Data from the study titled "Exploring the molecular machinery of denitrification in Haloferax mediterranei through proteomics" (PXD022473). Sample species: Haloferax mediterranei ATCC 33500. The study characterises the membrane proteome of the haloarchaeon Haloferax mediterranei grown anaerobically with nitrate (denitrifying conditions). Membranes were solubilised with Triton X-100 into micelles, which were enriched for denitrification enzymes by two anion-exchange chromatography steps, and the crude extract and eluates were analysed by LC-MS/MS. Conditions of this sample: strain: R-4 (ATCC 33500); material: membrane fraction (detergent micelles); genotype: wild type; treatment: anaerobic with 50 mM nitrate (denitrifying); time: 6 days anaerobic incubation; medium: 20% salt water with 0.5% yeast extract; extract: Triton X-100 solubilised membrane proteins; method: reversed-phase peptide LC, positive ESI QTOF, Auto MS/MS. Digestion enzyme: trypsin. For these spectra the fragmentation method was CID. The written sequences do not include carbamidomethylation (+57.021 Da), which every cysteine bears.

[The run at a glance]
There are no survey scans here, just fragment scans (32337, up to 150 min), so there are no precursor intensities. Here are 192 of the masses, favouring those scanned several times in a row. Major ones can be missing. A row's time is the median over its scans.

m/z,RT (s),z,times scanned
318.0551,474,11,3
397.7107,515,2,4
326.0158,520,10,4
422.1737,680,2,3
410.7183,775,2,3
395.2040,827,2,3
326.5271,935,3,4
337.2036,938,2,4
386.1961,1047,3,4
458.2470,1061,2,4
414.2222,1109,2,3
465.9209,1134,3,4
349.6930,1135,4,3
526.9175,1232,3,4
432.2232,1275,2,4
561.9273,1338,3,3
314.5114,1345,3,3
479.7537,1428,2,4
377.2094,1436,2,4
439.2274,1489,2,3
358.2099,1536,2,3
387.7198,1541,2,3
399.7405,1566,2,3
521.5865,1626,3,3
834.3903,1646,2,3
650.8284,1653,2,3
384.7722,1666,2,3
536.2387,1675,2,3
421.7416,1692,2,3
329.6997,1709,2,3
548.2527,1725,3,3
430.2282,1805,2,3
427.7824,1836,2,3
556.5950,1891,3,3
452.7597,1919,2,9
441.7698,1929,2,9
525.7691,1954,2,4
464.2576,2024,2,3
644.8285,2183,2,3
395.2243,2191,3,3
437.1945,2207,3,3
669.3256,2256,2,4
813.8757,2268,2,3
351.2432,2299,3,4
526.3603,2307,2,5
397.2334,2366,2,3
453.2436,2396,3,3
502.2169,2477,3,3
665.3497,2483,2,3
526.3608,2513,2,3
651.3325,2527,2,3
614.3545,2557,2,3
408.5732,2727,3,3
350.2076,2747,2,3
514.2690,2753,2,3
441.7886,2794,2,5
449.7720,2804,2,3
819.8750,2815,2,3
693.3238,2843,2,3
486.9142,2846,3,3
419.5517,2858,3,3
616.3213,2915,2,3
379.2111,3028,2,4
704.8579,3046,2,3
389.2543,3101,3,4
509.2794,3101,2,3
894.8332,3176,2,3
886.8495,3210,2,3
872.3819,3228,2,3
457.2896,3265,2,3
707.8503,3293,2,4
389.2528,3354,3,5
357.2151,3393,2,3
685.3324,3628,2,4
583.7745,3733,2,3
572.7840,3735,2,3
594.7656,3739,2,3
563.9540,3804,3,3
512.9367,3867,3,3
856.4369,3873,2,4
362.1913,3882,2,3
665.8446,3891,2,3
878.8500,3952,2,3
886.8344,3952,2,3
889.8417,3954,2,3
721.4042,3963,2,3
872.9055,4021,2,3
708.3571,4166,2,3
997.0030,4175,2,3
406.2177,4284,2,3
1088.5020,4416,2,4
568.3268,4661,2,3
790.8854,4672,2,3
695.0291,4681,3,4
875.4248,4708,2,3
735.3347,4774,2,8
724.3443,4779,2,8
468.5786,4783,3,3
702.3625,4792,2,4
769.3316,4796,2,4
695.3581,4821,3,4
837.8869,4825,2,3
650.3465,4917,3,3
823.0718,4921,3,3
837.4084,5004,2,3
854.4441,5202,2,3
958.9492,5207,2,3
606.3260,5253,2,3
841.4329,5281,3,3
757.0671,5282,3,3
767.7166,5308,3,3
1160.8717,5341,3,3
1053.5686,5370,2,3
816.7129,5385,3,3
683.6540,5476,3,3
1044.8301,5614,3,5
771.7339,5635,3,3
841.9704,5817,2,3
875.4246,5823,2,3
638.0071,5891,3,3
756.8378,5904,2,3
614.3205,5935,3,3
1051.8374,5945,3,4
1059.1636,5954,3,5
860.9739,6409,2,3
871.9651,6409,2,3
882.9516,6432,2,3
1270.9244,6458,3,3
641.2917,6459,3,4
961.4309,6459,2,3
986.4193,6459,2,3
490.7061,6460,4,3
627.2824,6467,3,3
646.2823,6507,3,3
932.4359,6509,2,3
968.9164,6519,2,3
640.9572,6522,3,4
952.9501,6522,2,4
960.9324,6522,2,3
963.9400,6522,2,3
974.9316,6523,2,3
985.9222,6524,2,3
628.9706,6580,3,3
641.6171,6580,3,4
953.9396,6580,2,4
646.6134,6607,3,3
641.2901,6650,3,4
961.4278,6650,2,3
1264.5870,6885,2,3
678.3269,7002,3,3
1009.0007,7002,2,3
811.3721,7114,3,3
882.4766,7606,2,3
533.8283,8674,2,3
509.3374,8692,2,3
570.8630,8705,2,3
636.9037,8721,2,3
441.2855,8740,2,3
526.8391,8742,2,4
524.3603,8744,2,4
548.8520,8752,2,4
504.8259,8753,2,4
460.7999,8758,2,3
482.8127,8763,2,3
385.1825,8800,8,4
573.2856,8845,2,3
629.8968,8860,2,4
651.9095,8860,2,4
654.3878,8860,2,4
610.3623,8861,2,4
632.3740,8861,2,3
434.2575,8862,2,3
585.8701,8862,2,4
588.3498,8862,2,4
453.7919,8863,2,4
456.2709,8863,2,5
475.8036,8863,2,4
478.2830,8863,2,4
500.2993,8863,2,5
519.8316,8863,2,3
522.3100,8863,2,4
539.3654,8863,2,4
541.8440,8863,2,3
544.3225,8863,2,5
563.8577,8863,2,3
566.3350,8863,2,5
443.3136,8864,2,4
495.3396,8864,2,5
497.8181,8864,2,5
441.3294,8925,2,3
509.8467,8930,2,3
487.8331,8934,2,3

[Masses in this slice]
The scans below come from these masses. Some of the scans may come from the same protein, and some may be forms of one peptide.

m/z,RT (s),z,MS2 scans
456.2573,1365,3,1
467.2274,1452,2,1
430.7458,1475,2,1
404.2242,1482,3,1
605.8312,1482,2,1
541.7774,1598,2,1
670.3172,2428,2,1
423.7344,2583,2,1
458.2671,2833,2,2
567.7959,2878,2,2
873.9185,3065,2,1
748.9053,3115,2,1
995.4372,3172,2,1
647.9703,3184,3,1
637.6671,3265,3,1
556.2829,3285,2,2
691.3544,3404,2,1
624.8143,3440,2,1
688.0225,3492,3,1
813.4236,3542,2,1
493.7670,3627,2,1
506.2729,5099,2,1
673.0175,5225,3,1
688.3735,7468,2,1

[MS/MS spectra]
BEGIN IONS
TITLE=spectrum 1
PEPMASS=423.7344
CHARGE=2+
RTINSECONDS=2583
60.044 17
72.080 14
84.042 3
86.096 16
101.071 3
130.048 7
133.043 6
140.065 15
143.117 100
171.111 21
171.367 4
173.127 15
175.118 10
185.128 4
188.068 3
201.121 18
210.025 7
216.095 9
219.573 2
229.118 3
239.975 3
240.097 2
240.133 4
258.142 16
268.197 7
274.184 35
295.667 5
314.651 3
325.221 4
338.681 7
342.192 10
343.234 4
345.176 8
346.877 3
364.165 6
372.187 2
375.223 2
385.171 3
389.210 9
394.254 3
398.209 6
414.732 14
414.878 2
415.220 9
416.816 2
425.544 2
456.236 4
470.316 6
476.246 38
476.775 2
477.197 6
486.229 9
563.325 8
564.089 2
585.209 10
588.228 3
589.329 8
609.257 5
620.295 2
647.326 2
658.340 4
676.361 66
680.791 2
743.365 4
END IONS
Peptide: GLSLSDVR, very likely, 90%
Peak labels: {"Imm-S": 60.044, "Imm-V": 72.080, "Imm-L/I": 86.096, "a2": 143.117, "b2": 171.111, "internal LS-CO": 173.127, "y1": 175.118, "internal LS": 201.121, "b3-H2O": 240.133, "b3": 258.142, "y2": 274.184, "y6(2+)": 338.681, "y3-NH3": 372.187, "y3": 389.210, "prec-H2O(2+)": 414.732, "prec-NH3(2+)": 415.220, "y4": 476.246, "y5": 589.329, "y6-H2O": 658.340, "y6": 676.361}

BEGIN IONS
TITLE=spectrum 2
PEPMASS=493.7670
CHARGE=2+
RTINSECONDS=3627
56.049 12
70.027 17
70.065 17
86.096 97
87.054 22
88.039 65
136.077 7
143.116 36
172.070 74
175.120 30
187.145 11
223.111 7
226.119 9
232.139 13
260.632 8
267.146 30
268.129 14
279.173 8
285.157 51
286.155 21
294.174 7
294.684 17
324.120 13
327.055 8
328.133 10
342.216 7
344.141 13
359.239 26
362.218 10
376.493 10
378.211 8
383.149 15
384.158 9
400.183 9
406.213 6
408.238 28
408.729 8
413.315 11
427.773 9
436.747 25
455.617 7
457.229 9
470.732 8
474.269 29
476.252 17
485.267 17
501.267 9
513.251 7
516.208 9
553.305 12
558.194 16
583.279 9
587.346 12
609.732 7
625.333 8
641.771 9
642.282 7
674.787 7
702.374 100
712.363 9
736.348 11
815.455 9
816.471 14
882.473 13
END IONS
Peptide: NGLDLDALR, near certain, 99%
Peak labels: {"Imm-L/I": 86.096, "a1": 87.054, "Imm-D": 88.039, "b2": 172.070, "y1": 175.120, "b3-H2O": 267.146, "b3-NH3": 268.129, "b3": 285.157, "y5(2+)": 294.174, "y3-NH3": 342.216, "y3": 359.239, "b4-NH3": 383.149, "b4": 400.183, "y7(2+)": 408.238, "y8(2+)": 436.747, "internal LDLD": 457.229, "y4": 474.269, "y5": 587.346, "y6": 702.374, "y7": 815.455}

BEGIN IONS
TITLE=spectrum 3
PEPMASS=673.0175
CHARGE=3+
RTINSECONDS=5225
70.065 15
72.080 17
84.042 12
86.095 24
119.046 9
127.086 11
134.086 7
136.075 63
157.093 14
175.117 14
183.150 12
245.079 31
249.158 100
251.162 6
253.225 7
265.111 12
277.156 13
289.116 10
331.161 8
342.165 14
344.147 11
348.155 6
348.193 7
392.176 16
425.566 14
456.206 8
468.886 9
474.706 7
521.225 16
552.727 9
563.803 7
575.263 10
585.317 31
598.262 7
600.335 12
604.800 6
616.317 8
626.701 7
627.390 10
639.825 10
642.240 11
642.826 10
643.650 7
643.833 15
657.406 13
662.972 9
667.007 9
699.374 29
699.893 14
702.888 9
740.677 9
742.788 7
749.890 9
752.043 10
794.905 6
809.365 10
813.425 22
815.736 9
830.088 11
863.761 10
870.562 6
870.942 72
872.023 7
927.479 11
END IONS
Peptide: YLDEVLDPERIEAAVER, very likely, 90%
Peak labels: {"Imm-P": 70.065, "Imm-V": 72.080, "Imm-L/I": 86.095, "Imm-Y": 136.075, "y1": 175.117, "a2": 249.158, "b2": 277.156, "internal DEV": 344.147, "b3": 392.176, "b4": 521.225, "y10(2+)": 585.317, "y11(2+)": 642.826, "prec-H2O(3+)": 667.007, "y12(2+)": 699.374, "y14(2+)": 813.425, "y15(2+)": 870.942, "y16(2+)": 927.479}

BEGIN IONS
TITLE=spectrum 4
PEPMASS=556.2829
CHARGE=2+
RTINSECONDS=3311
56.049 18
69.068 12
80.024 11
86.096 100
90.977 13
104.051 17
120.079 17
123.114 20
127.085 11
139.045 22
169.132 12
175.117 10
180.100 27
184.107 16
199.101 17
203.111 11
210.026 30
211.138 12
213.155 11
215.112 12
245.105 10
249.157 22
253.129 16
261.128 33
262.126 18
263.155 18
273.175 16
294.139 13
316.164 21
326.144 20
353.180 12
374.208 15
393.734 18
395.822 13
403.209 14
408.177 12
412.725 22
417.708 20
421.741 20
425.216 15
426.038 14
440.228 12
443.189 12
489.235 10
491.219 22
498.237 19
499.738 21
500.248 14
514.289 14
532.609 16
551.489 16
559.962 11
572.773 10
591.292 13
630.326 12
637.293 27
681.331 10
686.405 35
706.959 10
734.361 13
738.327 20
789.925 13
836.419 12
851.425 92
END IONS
Peptide: LM[+15.9949]LTDEAFR, very likely, 90%
Peak labels: {"Imm-L/I": 86.096, "Imm-M": 104.051, "Imm-F": 120.079, "y1": 175.117, "b2": 261.128, "b3": 374.208, "y7-NH3(2+)": 417.708, "y8-NH3(2+)": 491.219, "y8(2+)": 499.738, "y5": 637.293, "y6": 738.327, "y7": 851.425}

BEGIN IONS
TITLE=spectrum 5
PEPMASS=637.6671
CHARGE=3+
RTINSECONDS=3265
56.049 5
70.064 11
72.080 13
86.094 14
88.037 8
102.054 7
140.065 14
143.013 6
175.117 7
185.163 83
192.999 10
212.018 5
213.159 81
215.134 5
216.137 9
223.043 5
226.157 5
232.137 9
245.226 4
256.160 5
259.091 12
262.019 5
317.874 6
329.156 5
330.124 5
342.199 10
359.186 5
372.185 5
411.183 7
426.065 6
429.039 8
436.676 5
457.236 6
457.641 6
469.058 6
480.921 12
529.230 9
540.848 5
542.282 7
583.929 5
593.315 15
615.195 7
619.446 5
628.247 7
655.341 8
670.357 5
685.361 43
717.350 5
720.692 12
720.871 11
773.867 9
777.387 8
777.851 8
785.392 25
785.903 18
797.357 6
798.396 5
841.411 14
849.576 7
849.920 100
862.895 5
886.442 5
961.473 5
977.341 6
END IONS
Peptide: VIEEAPSPALSEDLRER, very likely, 90%
Peak labels: {"Imm-P": 70.064, "Imm-V": 72.080, "Imm-L/I": 86.094, "Imm-E": 102.054, "y1": 175.117, "a2": 185.163, "b2": 213.159, "internal EE": 259.091, "b3": 342.199, "b5": 542.282, "y10(2+)": 593.315, "y5-H2O": 670.357, "y12(2+)": 685.361, "y13(2+)": 720.871, "y14(2+)": 785.392, "y15-NH3(2+)": 841.411, "y15(2+)": 849.920, "y7-H2O": 886.442}

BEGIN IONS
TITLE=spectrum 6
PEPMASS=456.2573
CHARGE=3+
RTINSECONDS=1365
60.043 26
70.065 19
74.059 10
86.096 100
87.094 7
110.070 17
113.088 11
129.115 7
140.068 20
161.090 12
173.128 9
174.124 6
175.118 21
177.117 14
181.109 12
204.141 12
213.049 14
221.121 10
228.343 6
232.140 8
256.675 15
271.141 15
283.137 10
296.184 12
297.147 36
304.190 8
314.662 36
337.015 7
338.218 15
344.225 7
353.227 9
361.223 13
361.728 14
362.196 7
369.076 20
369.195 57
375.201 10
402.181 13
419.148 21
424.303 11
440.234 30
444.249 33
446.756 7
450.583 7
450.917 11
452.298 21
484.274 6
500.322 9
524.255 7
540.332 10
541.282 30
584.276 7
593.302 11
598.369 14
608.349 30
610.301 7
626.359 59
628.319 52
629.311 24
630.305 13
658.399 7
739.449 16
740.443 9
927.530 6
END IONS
Peptide: RVPVSSLSTAHGR, near certain, 99%
Peak labels: {"Imm-S": 60.043, "Imm-P": 70.065, "Imm-T": 74.059, "Imm-L/I": 86.096, "Imm-H": 110.070, "a1": 129.115, "y1": 175.118, "b3(2+)": 177.117, "y2": 232.140, "y5(2+)": 271.141, "y6(2+)": 314.662, "b3": 353.227, "b7-H2O(2+)": 361.223, "y7-H2O(2+)": 362.196, "y3": 369.195, "a4": 424.303, "y4": 440.234, "prec-NH3(3+)": 450.583, "prec-NH3(3+)+i": 450.917, "b4": 452.298, "internal PVSSL": 484.274, "y5-NH3": 524.255, "y5": 541.282, "a6": 598.369, "b6-H2O": 608.349, "y6-H2O": 610.301, "b6": 626.359, "y6": 628.319, "b7": 739.449, "b9": 927.530}

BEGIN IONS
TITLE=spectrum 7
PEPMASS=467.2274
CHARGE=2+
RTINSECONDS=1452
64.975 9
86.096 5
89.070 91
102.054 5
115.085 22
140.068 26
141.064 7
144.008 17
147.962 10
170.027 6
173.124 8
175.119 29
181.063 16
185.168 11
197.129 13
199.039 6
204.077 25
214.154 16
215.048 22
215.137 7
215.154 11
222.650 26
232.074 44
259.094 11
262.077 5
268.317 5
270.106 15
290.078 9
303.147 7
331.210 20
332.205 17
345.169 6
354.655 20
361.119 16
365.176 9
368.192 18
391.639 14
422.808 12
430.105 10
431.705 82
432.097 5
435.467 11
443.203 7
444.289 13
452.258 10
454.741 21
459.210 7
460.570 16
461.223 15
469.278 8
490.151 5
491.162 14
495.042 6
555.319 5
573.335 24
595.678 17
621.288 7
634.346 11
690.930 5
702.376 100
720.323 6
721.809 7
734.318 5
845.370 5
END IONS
Peptide: ACEELGVR, near certain, 99%
Peak labels: {"Imm-L/I": 86.096, "Imm-E": 102.054, "y1": 175.119, "a2": 204.077, "y4(2+)": 222.650, "b2": 232.074, "y3": 331.210, "b3": 361.119, "y7(2+)": 431.705, "y4": 444.289, "b4": 490.151, "y5-H2O": 555.319, "y5": 573.335, "y6": 702.376, "y7-NH3": 845.370}

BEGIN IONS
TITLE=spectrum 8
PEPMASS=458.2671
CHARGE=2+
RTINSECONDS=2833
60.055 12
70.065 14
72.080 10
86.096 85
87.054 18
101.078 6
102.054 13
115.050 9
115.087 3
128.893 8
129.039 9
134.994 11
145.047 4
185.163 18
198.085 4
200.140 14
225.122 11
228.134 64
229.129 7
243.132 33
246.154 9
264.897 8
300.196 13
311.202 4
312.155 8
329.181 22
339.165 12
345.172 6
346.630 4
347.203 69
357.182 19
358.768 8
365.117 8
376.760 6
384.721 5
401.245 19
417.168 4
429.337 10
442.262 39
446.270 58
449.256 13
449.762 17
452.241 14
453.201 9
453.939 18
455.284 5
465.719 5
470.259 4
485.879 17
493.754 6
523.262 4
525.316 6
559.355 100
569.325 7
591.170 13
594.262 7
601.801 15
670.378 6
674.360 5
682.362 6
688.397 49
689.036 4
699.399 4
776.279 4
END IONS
Peptide: GGLELVTAR, near certain, 99%
Peak labels: {"Imm-V": 72.080, "Imm-L/I": 86.096, "a2": 87.054, "Imm-E": 102.054, "b2": 115.050, "a3": 200.140, "internal LE-H2O": 225.122, "b3": 228.134, "y2-NH3": 229.129, "internal LE": 243.132, "y2": 246.154, "b4-H2O": 339.165, "y3": 347.203, "y7(2+)": 401.245, "a5": 442.262, "y4": 446.270, "prec-H2O(2+)": 449.256, "internal LELV": 455.284, "b5": 470.259, "y5": 559.355, "b6": 569.325, "b7": 670.378, "y6": 688.397}

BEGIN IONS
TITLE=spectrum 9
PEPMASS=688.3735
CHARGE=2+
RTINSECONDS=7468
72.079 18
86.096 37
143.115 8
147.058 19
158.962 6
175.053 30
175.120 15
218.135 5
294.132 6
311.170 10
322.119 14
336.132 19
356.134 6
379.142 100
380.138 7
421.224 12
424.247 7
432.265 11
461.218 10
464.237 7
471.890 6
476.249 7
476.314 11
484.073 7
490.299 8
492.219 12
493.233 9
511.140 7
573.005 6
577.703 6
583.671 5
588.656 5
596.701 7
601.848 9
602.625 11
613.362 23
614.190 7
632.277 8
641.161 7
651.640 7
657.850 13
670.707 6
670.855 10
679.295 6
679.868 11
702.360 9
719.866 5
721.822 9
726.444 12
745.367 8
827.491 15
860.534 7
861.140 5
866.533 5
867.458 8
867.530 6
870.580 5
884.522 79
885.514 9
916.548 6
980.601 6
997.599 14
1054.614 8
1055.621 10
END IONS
Peptide: [+43.0058]-MFGIGTLPDLLR, very likely, 90%
Peak labels: {"Imm-L/I": 86.096, "a1": 147.058, "b1": 175.053, "y1": 175.120, "b2": 322.119, "b3": 379.142, "y9-H2O(2+)": 490.299, "b4": 492.219, "y5": 613.362, "b6-H2O": 632.277, "prec-NH3(2+)": 679.868, "y6": 726.444, "b7-H2O": 745.367, "y7": 827.491, "y8": 884.522, "y9": 997.599, "y10": 1054.614, "y10+i": 1055.621}

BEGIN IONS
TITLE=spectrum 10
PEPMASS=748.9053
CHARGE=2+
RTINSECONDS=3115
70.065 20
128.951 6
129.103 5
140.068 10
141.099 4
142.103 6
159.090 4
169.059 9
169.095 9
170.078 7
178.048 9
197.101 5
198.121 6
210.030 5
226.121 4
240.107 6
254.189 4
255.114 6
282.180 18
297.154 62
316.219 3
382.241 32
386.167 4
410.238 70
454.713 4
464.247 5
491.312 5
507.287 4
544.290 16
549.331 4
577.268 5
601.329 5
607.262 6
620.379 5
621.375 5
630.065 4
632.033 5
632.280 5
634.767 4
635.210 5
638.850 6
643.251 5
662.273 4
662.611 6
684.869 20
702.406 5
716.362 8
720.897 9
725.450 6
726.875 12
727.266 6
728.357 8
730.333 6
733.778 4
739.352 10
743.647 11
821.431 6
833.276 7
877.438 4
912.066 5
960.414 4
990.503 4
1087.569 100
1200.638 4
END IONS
Peptide: GAPAIPLGGASAAASASK, likely, 75%
Peak labels: {"Imm-P": 70.065, "y1-H2O": 129.103, "internal AP": 169.095, "a3": 198.121, "b3": 226.121, "internal PAI": 282.180, "b4": 297.154, "a5": 382.241, "b5": 410.238, "b6": 507.287, "y13(2+)": 544.290, "b7": 620.379, "y16(2+)": 684.869, "y11": 877.438, "y12": 990.503, "y13": 1087.569, "y14": 1200.638}

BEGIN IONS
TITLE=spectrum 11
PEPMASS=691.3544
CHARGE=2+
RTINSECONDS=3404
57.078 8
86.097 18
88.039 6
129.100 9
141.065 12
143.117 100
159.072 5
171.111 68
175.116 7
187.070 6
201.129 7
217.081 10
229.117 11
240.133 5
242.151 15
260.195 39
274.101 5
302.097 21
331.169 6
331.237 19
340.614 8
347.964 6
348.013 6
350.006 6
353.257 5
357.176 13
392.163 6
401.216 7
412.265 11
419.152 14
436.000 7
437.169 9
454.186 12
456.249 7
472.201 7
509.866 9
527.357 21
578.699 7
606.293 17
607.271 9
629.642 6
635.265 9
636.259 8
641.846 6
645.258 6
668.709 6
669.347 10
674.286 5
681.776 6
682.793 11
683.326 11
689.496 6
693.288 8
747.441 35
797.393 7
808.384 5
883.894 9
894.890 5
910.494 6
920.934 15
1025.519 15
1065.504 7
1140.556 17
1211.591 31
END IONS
Peptide: AVADDYGYPVAIK, near certain, 99%
Peak labels: {"Imm-L/I": 86.097, "Imm-D": 88.039, "a2": 143.117, "b2": 171.111, "internal AD": 187.070, "b3": 242.151, "y2": 260.195, "internal ADD": 302.097, "y3": 331.237, "b4": 357.176, "b5-H2O": 454.186, "b5": 472.201, "y5": 527.357, "y11(2+)": 606.293, "a6": 607.271, "b6": 635.265, "b7-H2O": 674.286, "y7": 747.441, "y8": 910.494, "y9": 1025.519, "y10": 1140.556, "y11": 1211.591}

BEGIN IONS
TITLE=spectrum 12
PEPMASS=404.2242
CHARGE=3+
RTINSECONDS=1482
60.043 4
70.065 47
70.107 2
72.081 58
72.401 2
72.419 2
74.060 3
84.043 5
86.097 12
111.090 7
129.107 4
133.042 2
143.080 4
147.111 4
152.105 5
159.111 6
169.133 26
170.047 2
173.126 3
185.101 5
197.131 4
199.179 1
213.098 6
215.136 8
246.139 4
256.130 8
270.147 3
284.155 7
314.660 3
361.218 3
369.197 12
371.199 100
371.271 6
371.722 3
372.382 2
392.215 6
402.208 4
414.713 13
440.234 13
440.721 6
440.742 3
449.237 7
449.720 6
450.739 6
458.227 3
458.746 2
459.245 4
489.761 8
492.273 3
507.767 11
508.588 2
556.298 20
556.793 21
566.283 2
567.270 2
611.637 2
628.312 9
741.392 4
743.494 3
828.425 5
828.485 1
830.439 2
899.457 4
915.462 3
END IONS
Against scan 6, this peptide measures about 156.10 Da lighter. The peaks in common include that scan's y3, y4, y6 and y6(2+). Shifted by that mass: that scan's b3 to 197.131 (b2 here).
Peptide: VPVSSLSTAHGR, near certain, 99%
Peak labels: {"Imm-S": 60.043, "Imm-P": 70.065, "Imm-V": 72.081, "Imm-T": 74.060, "Imm-L/I": 86.097, "a2": 169.133, "y3(2+)": 185.101, "b2": 197.131, "y6(2+)": 314.660, "y3": 369.197, "y7(2+)": 371.199, "y8(2+)": 414.713, "y4": 440.234, "y9-H2O(2+)": 449.237, "y9-NH3(2+)": 449.720, "y9(2+)": 458.227, "y10(2+)": 507.767, "y11(2+)": 556.298, "y6": 628.312, "y7": 741.392, "y8": 828.425, "y9": 915.462}

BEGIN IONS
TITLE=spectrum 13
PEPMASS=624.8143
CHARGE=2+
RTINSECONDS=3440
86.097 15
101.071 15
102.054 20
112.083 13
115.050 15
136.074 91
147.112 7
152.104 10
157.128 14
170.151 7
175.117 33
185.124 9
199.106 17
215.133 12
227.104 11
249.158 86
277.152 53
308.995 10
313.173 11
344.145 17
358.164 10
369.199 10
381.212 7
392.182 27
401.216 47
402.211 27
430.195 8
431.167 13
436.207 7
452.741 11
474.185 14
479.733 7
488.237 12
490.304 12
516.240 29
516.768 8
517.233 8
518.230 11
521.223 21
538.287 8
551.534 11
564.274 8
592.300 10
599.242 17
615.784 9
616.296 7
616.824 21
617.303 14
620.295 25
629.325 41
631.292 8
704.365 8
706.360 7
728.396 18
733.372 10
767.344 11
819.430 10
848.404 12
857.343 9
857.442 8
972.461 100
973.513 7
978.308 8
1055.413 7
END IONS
Relative to scan 3, this peptide measures about 768.42 Da lighter. The peaks in common include that scan's b2, b3, b4 and y1.
Peptide: YLDEVLDPER, very likely, 90%
Peak labels: {"Imm-L/I": 86.097, "Imm-E": 102.054, "Imm-Y": 136.074, "y1": 175.117, "internal PE-CO": 199.106, "internal PE": 227.104, "a2": 249.158, "b2": 277.152, "internal DEV": 344.145, "b3": 392.182, "y3": 401.216, "y4": 516.240, "b4": 521.223, "a5": 592.300, "prec-NH3(2+)": 616.296, "b5": 620.295, "y5": 629.325, "y6": 728.396, "b6": 733.372, "b7": 848.404, "y7": 857.442, "y8": 972.461}

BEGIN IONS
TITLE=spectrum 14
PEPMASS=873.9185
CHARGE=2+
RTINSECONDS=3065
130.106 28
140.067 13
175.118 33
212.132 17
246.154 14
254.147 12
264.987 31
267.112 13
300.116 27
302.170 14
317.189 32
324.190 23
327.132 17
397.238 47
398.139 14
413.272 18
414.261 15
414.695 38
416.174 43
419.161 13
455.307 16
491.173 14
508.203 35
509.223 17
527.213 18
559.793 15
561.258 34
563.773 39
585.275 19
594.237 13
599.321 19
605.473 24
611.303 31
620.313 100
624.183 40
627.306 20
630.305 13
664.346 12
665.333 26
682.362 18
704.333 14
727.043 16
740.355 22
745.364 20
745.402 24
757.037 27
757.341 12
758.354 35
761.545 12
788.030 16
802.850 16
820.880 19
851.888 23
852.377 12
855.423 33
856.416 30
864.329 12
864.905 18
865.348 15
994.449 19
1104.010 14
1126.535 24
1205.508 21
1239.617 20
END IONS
Peptide: AADSYLDHESVIEAAR, very likely, 90%
Peak labels: {"y1": 175.118, "y2": 246.154, "y3": 317.189, "b4-H2O": 327.132, "b5": 508.203, "y10(2+)": 563.773, "y11-H2O(2+)": 611.303, "y11(2+)": 620.313, "y13(2+)": 745.364, "y7": 745.402, "prec-H2O(2+)": 864.905, "y10": 1126.535, "y11": 1239.617}

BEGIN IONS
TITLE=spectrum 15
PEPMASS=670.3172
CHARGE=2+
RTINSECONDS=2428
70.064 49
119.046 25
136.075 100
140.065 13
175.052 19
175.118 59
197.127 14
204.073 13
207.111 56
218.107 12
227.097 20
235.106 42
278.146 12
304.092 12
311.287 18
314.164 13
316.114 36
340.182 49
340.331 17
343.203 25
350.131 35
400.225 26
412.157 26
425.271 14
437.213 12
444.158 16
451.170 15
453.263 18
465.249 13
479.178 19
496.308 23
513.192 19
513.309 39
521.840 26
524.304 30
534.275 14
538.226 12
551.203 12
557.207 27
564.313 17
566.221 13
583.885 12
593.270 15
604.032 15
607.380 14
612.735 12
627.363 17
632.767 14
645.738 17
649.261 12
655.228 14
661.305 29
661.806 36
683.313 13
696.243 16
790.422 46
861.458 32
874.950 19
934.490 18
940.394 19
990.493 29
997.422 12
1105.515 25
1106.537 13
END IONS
Peptide: YADEAYNIGPAR, near certain, 99%
Peak labels: {"Imm-P": 70.064, "Imm-Y": 136.075, "y1": 175.118, "a2": 207.111, "b2": 235.106, "internal ADE": 316.114, "y3": 343.203, "b3": 350.131, "y4": 400.225, "b4": 479.178, "y5": 513.309, "y6": 627.363, "prec-H2O(2+)": 661.305, "prec-NH3(2+)": 661.806, "y7": 790.422, "y8": 861.458, "b8": 940.394, "y9": 990.493, "b9": 997.422, "y10": 1105.515}

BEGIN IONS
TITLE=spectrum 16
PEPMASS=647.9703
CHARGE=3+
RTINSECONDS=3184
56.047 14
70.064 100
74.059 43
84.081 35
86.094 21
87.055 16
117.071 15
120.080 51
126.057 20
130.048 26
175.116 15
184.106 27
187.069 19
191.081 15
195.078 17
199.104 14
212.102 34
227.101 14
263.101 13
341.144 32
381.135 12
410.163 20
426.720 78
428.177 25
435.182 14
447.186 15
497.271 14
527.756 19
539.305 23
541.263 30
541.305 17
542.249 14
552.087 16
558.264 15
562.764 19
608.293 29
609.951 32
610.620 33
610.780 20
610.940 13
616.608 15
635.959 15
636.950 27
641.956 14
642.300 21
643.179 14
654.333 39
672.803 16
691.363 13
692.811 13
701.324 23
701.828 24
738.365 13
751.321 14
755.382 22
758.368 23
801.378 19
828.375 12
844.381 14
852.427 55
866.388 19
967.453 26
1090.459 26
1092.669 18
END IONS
Peptide: NPESIGETFDPTDGAVHR, near certain, 98%
Peak labels: {"Imm-P": 70.064, "Imm-T": 74.059, "Imm-L/I": 86.094, "a1": 87.055, "Imm-F": 120.080, "y1": 175.116, "a2": 184.106, "internal GE": 187.069, "b2-NH3": 195.078, "b2": 212.102, "internal PE": 227.101, "internal FD": 263.101, "b3": 341.144, "b4-H2O": 410.163, "y8(2+)": 426.720, "b4": 428.177, "y5": 539.305, "b5": 541.263, "y11(2+)": 608.293, "y17(3+)": 609.951, "prec-H2O(3+)": 641.956, "prec-NH3(3+)": 642.300, "y6": 654.333, "y12(2+)": 672.803, "y13-NH3(2+)": 692.811, "y13(2+)": 701.324, "y13(2+)+i": 701.828, "y7-NH3": 738.365, "y7": 755.382, "y15(2+)": 801.378, "b8": 828.375, "y8": 852.427, "y9": 967.453, "b10": 1090.459}

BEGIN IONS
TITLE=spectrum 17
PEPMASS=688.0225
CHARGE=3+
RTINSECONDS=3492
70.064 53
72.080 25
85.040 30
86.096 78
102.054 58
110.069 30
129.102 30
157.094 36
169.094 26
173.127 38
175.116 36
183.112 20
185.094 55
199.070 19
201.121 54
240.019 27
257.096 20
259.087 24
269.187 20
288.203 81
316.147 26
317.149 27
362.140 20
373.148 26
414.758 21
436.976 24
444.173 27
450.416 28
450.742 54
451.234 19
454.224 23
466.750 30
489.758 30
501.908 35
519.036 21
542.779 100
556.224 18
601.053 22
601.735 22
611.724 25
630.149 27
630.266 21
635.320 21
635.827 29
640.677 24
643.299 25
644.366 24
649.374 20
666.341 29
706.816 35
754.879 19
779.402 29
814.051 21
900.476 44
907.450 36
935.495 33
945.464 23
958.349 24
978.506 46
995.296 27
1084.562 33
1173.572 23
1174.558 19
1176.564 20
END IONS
Peptide: HQK[+43.0058]VIEEAPSPALSEDLR, long shot, 20%; alternatively [+43.0058]-HQKVIEEAPSPALSEDLR, long shot, 15%
Peak labels (top candidate): {"Imm-P": 70.064, "Imm-V": 72.080, "Imm-L/I": 86.096, "Imm-E": 102.054, "Imm-H": 110.069, "y1": 175.116, "y2": 288.203, "y8(2+)": 450.742, "b8(2+)": 489.758, "y10(2+)": 542.779, "b5": 649.374, "y14-H2O(2+)": 754.879, "y8": 900.476, "b7": 907.450, "b8": 978.506, "y10": 1084.562}

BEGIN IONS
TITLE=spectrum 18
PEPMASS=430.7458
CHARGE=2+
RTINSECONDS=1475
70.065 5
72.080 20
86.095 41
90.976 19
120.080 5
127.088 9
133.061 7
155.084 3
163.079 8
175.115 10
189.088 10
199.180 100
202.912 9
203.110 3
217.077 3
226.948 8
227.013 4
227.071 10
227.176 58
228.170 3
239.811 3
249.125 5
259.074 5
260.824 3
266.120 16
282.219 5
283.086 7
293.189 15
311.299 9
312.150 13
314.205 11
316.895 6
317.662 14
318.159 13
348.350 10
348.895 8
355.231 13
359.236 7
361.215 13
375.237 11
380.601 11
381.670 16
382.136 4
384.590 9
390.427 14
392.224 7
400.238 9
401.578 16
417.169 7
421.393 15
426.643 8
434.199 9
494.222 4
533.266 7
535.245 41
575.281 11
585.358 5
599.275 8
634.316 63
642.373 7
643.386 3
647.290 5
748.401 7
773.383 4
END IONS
Peptide: LIVTGSDR, very likely, 85%
Peak labels: {"Imm-V": 72.080, "Imm-L/I": 86.095, "a2": 199.180, "b2": 227.176, "internal IVT": 314.205, "y6(2+)": 317.662, "y4-NH3": 417.169, "y4": 434.199, "y5": 535.245, "y6": 634.316}

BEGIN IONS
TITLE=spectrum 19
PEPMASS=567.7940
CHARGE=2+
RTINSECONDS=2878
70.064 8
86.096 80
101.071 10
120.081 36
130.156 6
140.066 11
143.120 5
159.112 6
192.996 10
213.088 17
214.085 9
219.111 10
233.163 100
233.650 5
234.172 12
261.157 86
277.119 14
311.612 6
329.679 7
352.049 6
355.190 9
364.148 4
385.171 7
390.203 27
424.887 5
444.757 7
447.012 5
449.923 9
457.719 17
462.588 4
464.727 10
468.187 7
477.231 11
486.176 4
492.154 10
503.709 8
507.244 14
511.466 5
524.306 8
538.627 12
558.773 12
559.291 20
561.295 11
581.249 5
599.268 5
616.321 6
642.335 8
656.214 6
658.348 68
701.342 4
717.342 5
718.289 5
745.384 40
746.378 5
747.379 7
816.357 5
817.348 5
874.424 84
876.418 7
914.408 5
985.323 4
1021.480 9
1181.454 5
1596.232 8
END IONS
Peptide: LFESPDGITR, near certain, 99%
Peak labels: {"Imm-P": 70.064, "Imm-L/I": 86.096, "Imm-F": 120.081, "a2": 233.163, "b2": 261.157, "internal FE": 277.119, "y6(2+)": 329.679, "internal FES": 364.148, "b3": 390.203, "b4": 477.231, "prec-H2O(2+)": 558.773, "y5": 561.295, "y6": 658.348, "y7": 745.384, "y8": 874.424, "y9": 1021.480}

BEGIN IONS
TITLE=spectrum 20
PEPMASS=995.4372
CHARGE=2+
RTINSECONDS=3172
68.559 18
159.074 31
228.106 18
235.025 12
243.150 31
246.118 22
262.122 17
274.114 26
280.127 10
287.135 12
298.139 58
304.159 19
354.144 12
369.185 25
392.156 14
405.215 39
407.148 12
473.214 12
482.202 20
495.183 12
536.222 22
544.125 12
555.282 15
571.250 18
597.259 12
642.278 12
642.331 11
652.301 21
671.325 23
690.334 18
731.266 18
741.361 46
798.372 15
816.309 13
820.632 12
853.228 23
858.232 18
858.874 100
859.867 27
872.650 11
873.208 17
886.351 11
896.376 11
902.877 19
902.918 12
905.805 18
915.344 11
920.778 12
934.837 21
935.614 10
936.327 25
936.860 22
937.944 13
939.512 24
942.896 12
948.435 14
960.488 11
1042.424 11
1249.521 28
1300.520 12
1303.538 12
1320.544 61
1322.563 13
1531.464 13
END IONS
Peptide: WSPEAVAGDEEEGEVTER, near certain, 99%
Peak labels: {"a2": 246.118, "b2": 274.114, "internal PEA-H2O": 280.127, "y2-NH3": 287.135, "internal PEA": 298.139, "y2": 304.159, "y3": 405.215, "b4-H2O": 482.202, "b5": 571.250, "b6-H2O": 652.301, "y6": 690.334, "b7": 741.361, "b8": 798.372, "y16(2+)": 858.874, "y8": 948.435, "b10": 1042.424, "y11": 1249.521, "b12": 1300.520, "y12-NH3": 1303.538, "y12": 1320.544}

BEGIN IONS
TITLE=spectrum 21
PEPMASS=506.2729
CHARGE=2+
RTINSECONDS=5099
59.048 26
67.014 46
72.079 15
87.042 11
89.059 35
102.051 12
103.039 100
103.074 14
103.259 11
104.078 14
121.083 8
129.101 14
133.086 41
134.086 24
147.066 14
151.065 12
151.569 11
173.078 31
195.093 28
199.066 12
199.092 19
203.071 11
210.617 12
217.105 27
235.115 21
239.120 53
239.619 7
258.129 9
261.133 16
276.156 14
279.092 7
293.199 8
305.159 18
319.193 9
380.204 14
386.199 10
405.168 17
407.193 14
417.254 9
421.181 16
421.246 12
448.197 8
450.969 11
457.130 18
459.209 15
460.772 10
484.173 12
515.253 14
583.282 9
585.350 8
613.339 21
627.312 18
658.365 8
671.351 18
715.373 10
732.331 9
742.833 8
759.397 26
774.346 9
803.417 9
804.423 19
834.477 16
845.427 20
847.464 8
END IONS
Peptide: unknown

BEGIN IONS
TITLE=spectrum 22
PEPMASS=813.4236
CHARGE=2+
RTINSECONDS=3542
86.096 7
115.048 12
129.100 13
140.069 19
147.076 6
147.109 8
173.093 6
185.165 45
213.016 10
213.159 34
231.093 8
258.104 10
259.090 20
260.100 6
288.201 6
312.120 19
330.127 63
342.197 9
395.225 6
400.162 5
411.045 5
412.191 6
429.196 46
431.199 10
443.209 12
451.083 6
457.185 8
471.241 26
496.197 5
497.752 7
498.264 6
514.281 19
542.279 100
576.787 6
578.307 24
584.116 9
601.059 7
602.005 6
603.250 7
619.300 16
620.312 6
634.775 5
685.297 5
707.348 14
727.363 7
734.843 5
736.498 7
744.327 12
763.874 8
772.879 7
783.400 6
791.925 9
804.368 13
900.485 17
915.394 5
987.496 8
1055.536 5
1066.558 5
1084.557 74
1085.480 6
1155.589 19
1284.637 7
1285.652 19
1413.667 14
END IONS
Compared with scan 5, this peptide measures about 285.15 Da lighter. Recurring here: scan 5's b2, b3 and b5. Moved by the same mass, divided by the ion's charge: scan 5's y13(2+) to 578.307 (y11(2+) here), y15(2+) to 707.348 (y13(2+) here).
Peptide: VIEEAPSPALSEDLR, near certain, 99%
Peak labels: {"Imm-L/I": 86.096, "a2": 185.165, "b2": 213.159, "internal EE": 259.090, "y2": 288.201, "internal EEA": 330.127, "b3": 342.197, "internal IEEA": 443.209, "b4": 471.241, "a5": 514.281, "b5": 542.279, "y11(2+)": 578.307, "y5": 619.300, "y13(2+)": 707.348, "y14(2+)": 763.874, "y8": 900.485, "y9": 987.496, "y10-H2O": 1066.558, "y10": 1084.557, "y11": 1155.589, "y12": 1284.637, "y13": 1413.667}

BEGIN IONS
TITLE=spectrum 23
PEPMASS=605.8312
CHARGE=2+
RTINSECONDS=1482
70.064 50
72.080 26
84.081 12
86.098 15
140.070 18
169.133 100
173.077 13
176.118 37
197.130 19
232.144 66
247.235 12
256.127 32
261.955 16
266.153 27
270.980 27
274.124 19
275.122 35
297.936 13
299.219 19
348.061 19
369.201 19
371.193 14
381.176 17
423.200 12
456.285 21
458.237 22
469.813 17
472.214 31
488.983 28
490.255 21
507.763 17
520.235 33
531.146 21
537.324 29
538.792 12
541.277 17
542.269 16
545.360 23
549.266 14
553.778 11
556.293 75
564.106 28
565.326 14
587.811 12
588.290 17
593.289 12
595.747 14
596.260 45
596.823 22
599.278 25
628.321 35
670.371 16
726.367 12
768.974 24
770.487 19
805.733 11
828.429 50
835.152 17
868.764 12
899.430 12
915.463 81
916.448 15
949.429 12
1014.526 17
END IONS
The same neutral mass as scan 12, in a different charge state and at about the same time. Recurring here: that scan's b2, y3, y6, y8, y9, y9(2+), y10(2+) and y11(2+).
Peptide: VPVSSLSTAHGR, near certain, 99%
Peak labels: {"Imm-P": 70.064, "Imm-V": 72.080, "Imm-L/I": 86.098, "a2": 169.133, "b2": 197.130, "y2": 232.144, "y3": 369.201, "internal PVSS": 371.193, "y9(2+)": 458.237, "b10(2+)": 490.255, "y10(2+)": 507.763, "y5": 541.277, "y11(2+)": 556.293, "b6-H2O": 565.326, "prec-H2O(2+)": 596.823, "y6": 628.321, "b7": 670.371, "y8": 828.429, "y9": 915.463, "y10": 1014.526}

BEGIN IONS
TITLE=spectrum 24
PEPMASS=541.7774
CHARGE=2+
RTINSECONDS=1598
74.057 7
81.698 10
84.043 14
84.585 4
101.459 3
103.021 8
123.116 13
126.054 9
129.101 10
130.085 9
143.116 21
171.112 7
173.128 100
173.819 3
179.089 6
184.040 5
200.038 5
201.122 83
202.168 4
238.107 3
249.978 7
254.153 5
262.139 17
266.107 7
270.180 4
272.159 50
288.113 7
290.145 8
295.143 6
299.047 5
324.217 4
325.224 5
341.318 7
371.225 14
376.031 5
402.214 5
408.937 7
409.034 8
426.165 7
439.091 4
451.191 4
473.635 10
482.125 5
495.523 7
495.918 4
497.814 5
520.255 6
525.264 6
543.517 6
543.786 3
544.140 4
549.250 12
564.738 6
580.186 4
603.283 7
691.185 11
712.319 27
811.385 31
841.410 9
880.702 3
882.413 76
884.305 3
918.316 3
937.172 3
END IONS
Peptide: TVAVYSEADK, very likely, 90%
Peak labels: {"Imm-E-H2O": 84.043, "y1-H2O": 129.101, "y1-NH3": 130.085, "internal VA-CO": 143.116, "internal VA": 171.112, "a2": 173.128, "b2": 201.122, "b3-H2O": 254.153, "y2": 262.139, "internal VAV": 270.180, "b3": 272.159, "b4": 371.225, "y5": 549.250, "y6": 712.319, "y7": 811.385, "y8": 882.413}

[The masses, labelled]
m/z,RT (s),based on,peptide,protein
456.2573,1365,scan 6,RVPVSSLSTAHGR,pppA
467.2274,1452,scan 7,ACEELGVR,pccA
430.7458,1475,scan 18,LIVTGSDR,pccA
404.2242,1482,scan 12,VPVSSLSTAHGR,pppA
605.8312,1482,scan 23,VPVSSLSTAHGR,pppA
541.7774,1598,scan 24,TVAVYSEADK,pccA
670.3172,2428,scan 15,YADEAYNIGPAR,pccA
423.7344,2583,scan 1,GLSLSDVR,pppA
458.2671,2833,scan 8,GGLELVTAR,pppA
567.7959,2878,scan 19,LFESPDGITR,pppA
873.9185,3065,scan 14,AADSYLDHESVIEAAR,pccA
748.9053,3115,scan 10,GAPAIPLGGASAAASASK (uncertain),"pccA, if the peptide is right"
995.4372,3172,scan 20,WSPEAVAGDEEEGEVTER,pccA
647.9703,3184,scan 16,NPESIGETFDPTDGAVHR,pppA
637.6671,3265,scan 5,VIEEAPSPALSEDLRER,pccA
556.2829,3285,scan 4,LM[+15.9949]LTDEAFR,pccA
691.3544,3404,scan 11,AVADDYGYPVAIK,pccA
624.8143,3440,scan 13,YLDEVLDPER,pccA
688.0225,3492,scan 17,HQK[+43.0058]VIEEAPSPALSEDLR (only a guess),"pccA, if the peptide is right"
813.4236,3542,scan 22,VIEEAPSPALSEDLR,pccA
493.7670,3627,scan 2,NGLDLDALR,pppA
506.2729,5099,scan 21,unassigned,-
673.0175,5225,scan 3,YLDEVLDPERIEAAVER,pccA
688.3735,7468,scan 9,[+43.0058]-MFGIGTLPDLLR,pppA

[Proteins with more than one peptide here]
- Scans 1, 2, 6, 8, 9, 12, 16, 19 and 23: 8 peptides of A24 family peptidase (pppA, I3R8U1). These scans cover residues 1-12, 168-199, 206-213, 221-238 and 290-298 of its 337 residues.
- Scans 3, 4, 5, 7, 11, 13, 14, 15, 18, 20, 22 and 24: 12 peptides of Propionyl-CoA carboxylase, biotin carboxylase and biotin-carboxyl carrier subunit (pccA, I3R7G3). These scans cover residues 20-37, 44-71, 146-158, 238-254, 388-395, 423-431 and 439-473 of its 601 residues. Scans 10 and 17 may belong here too.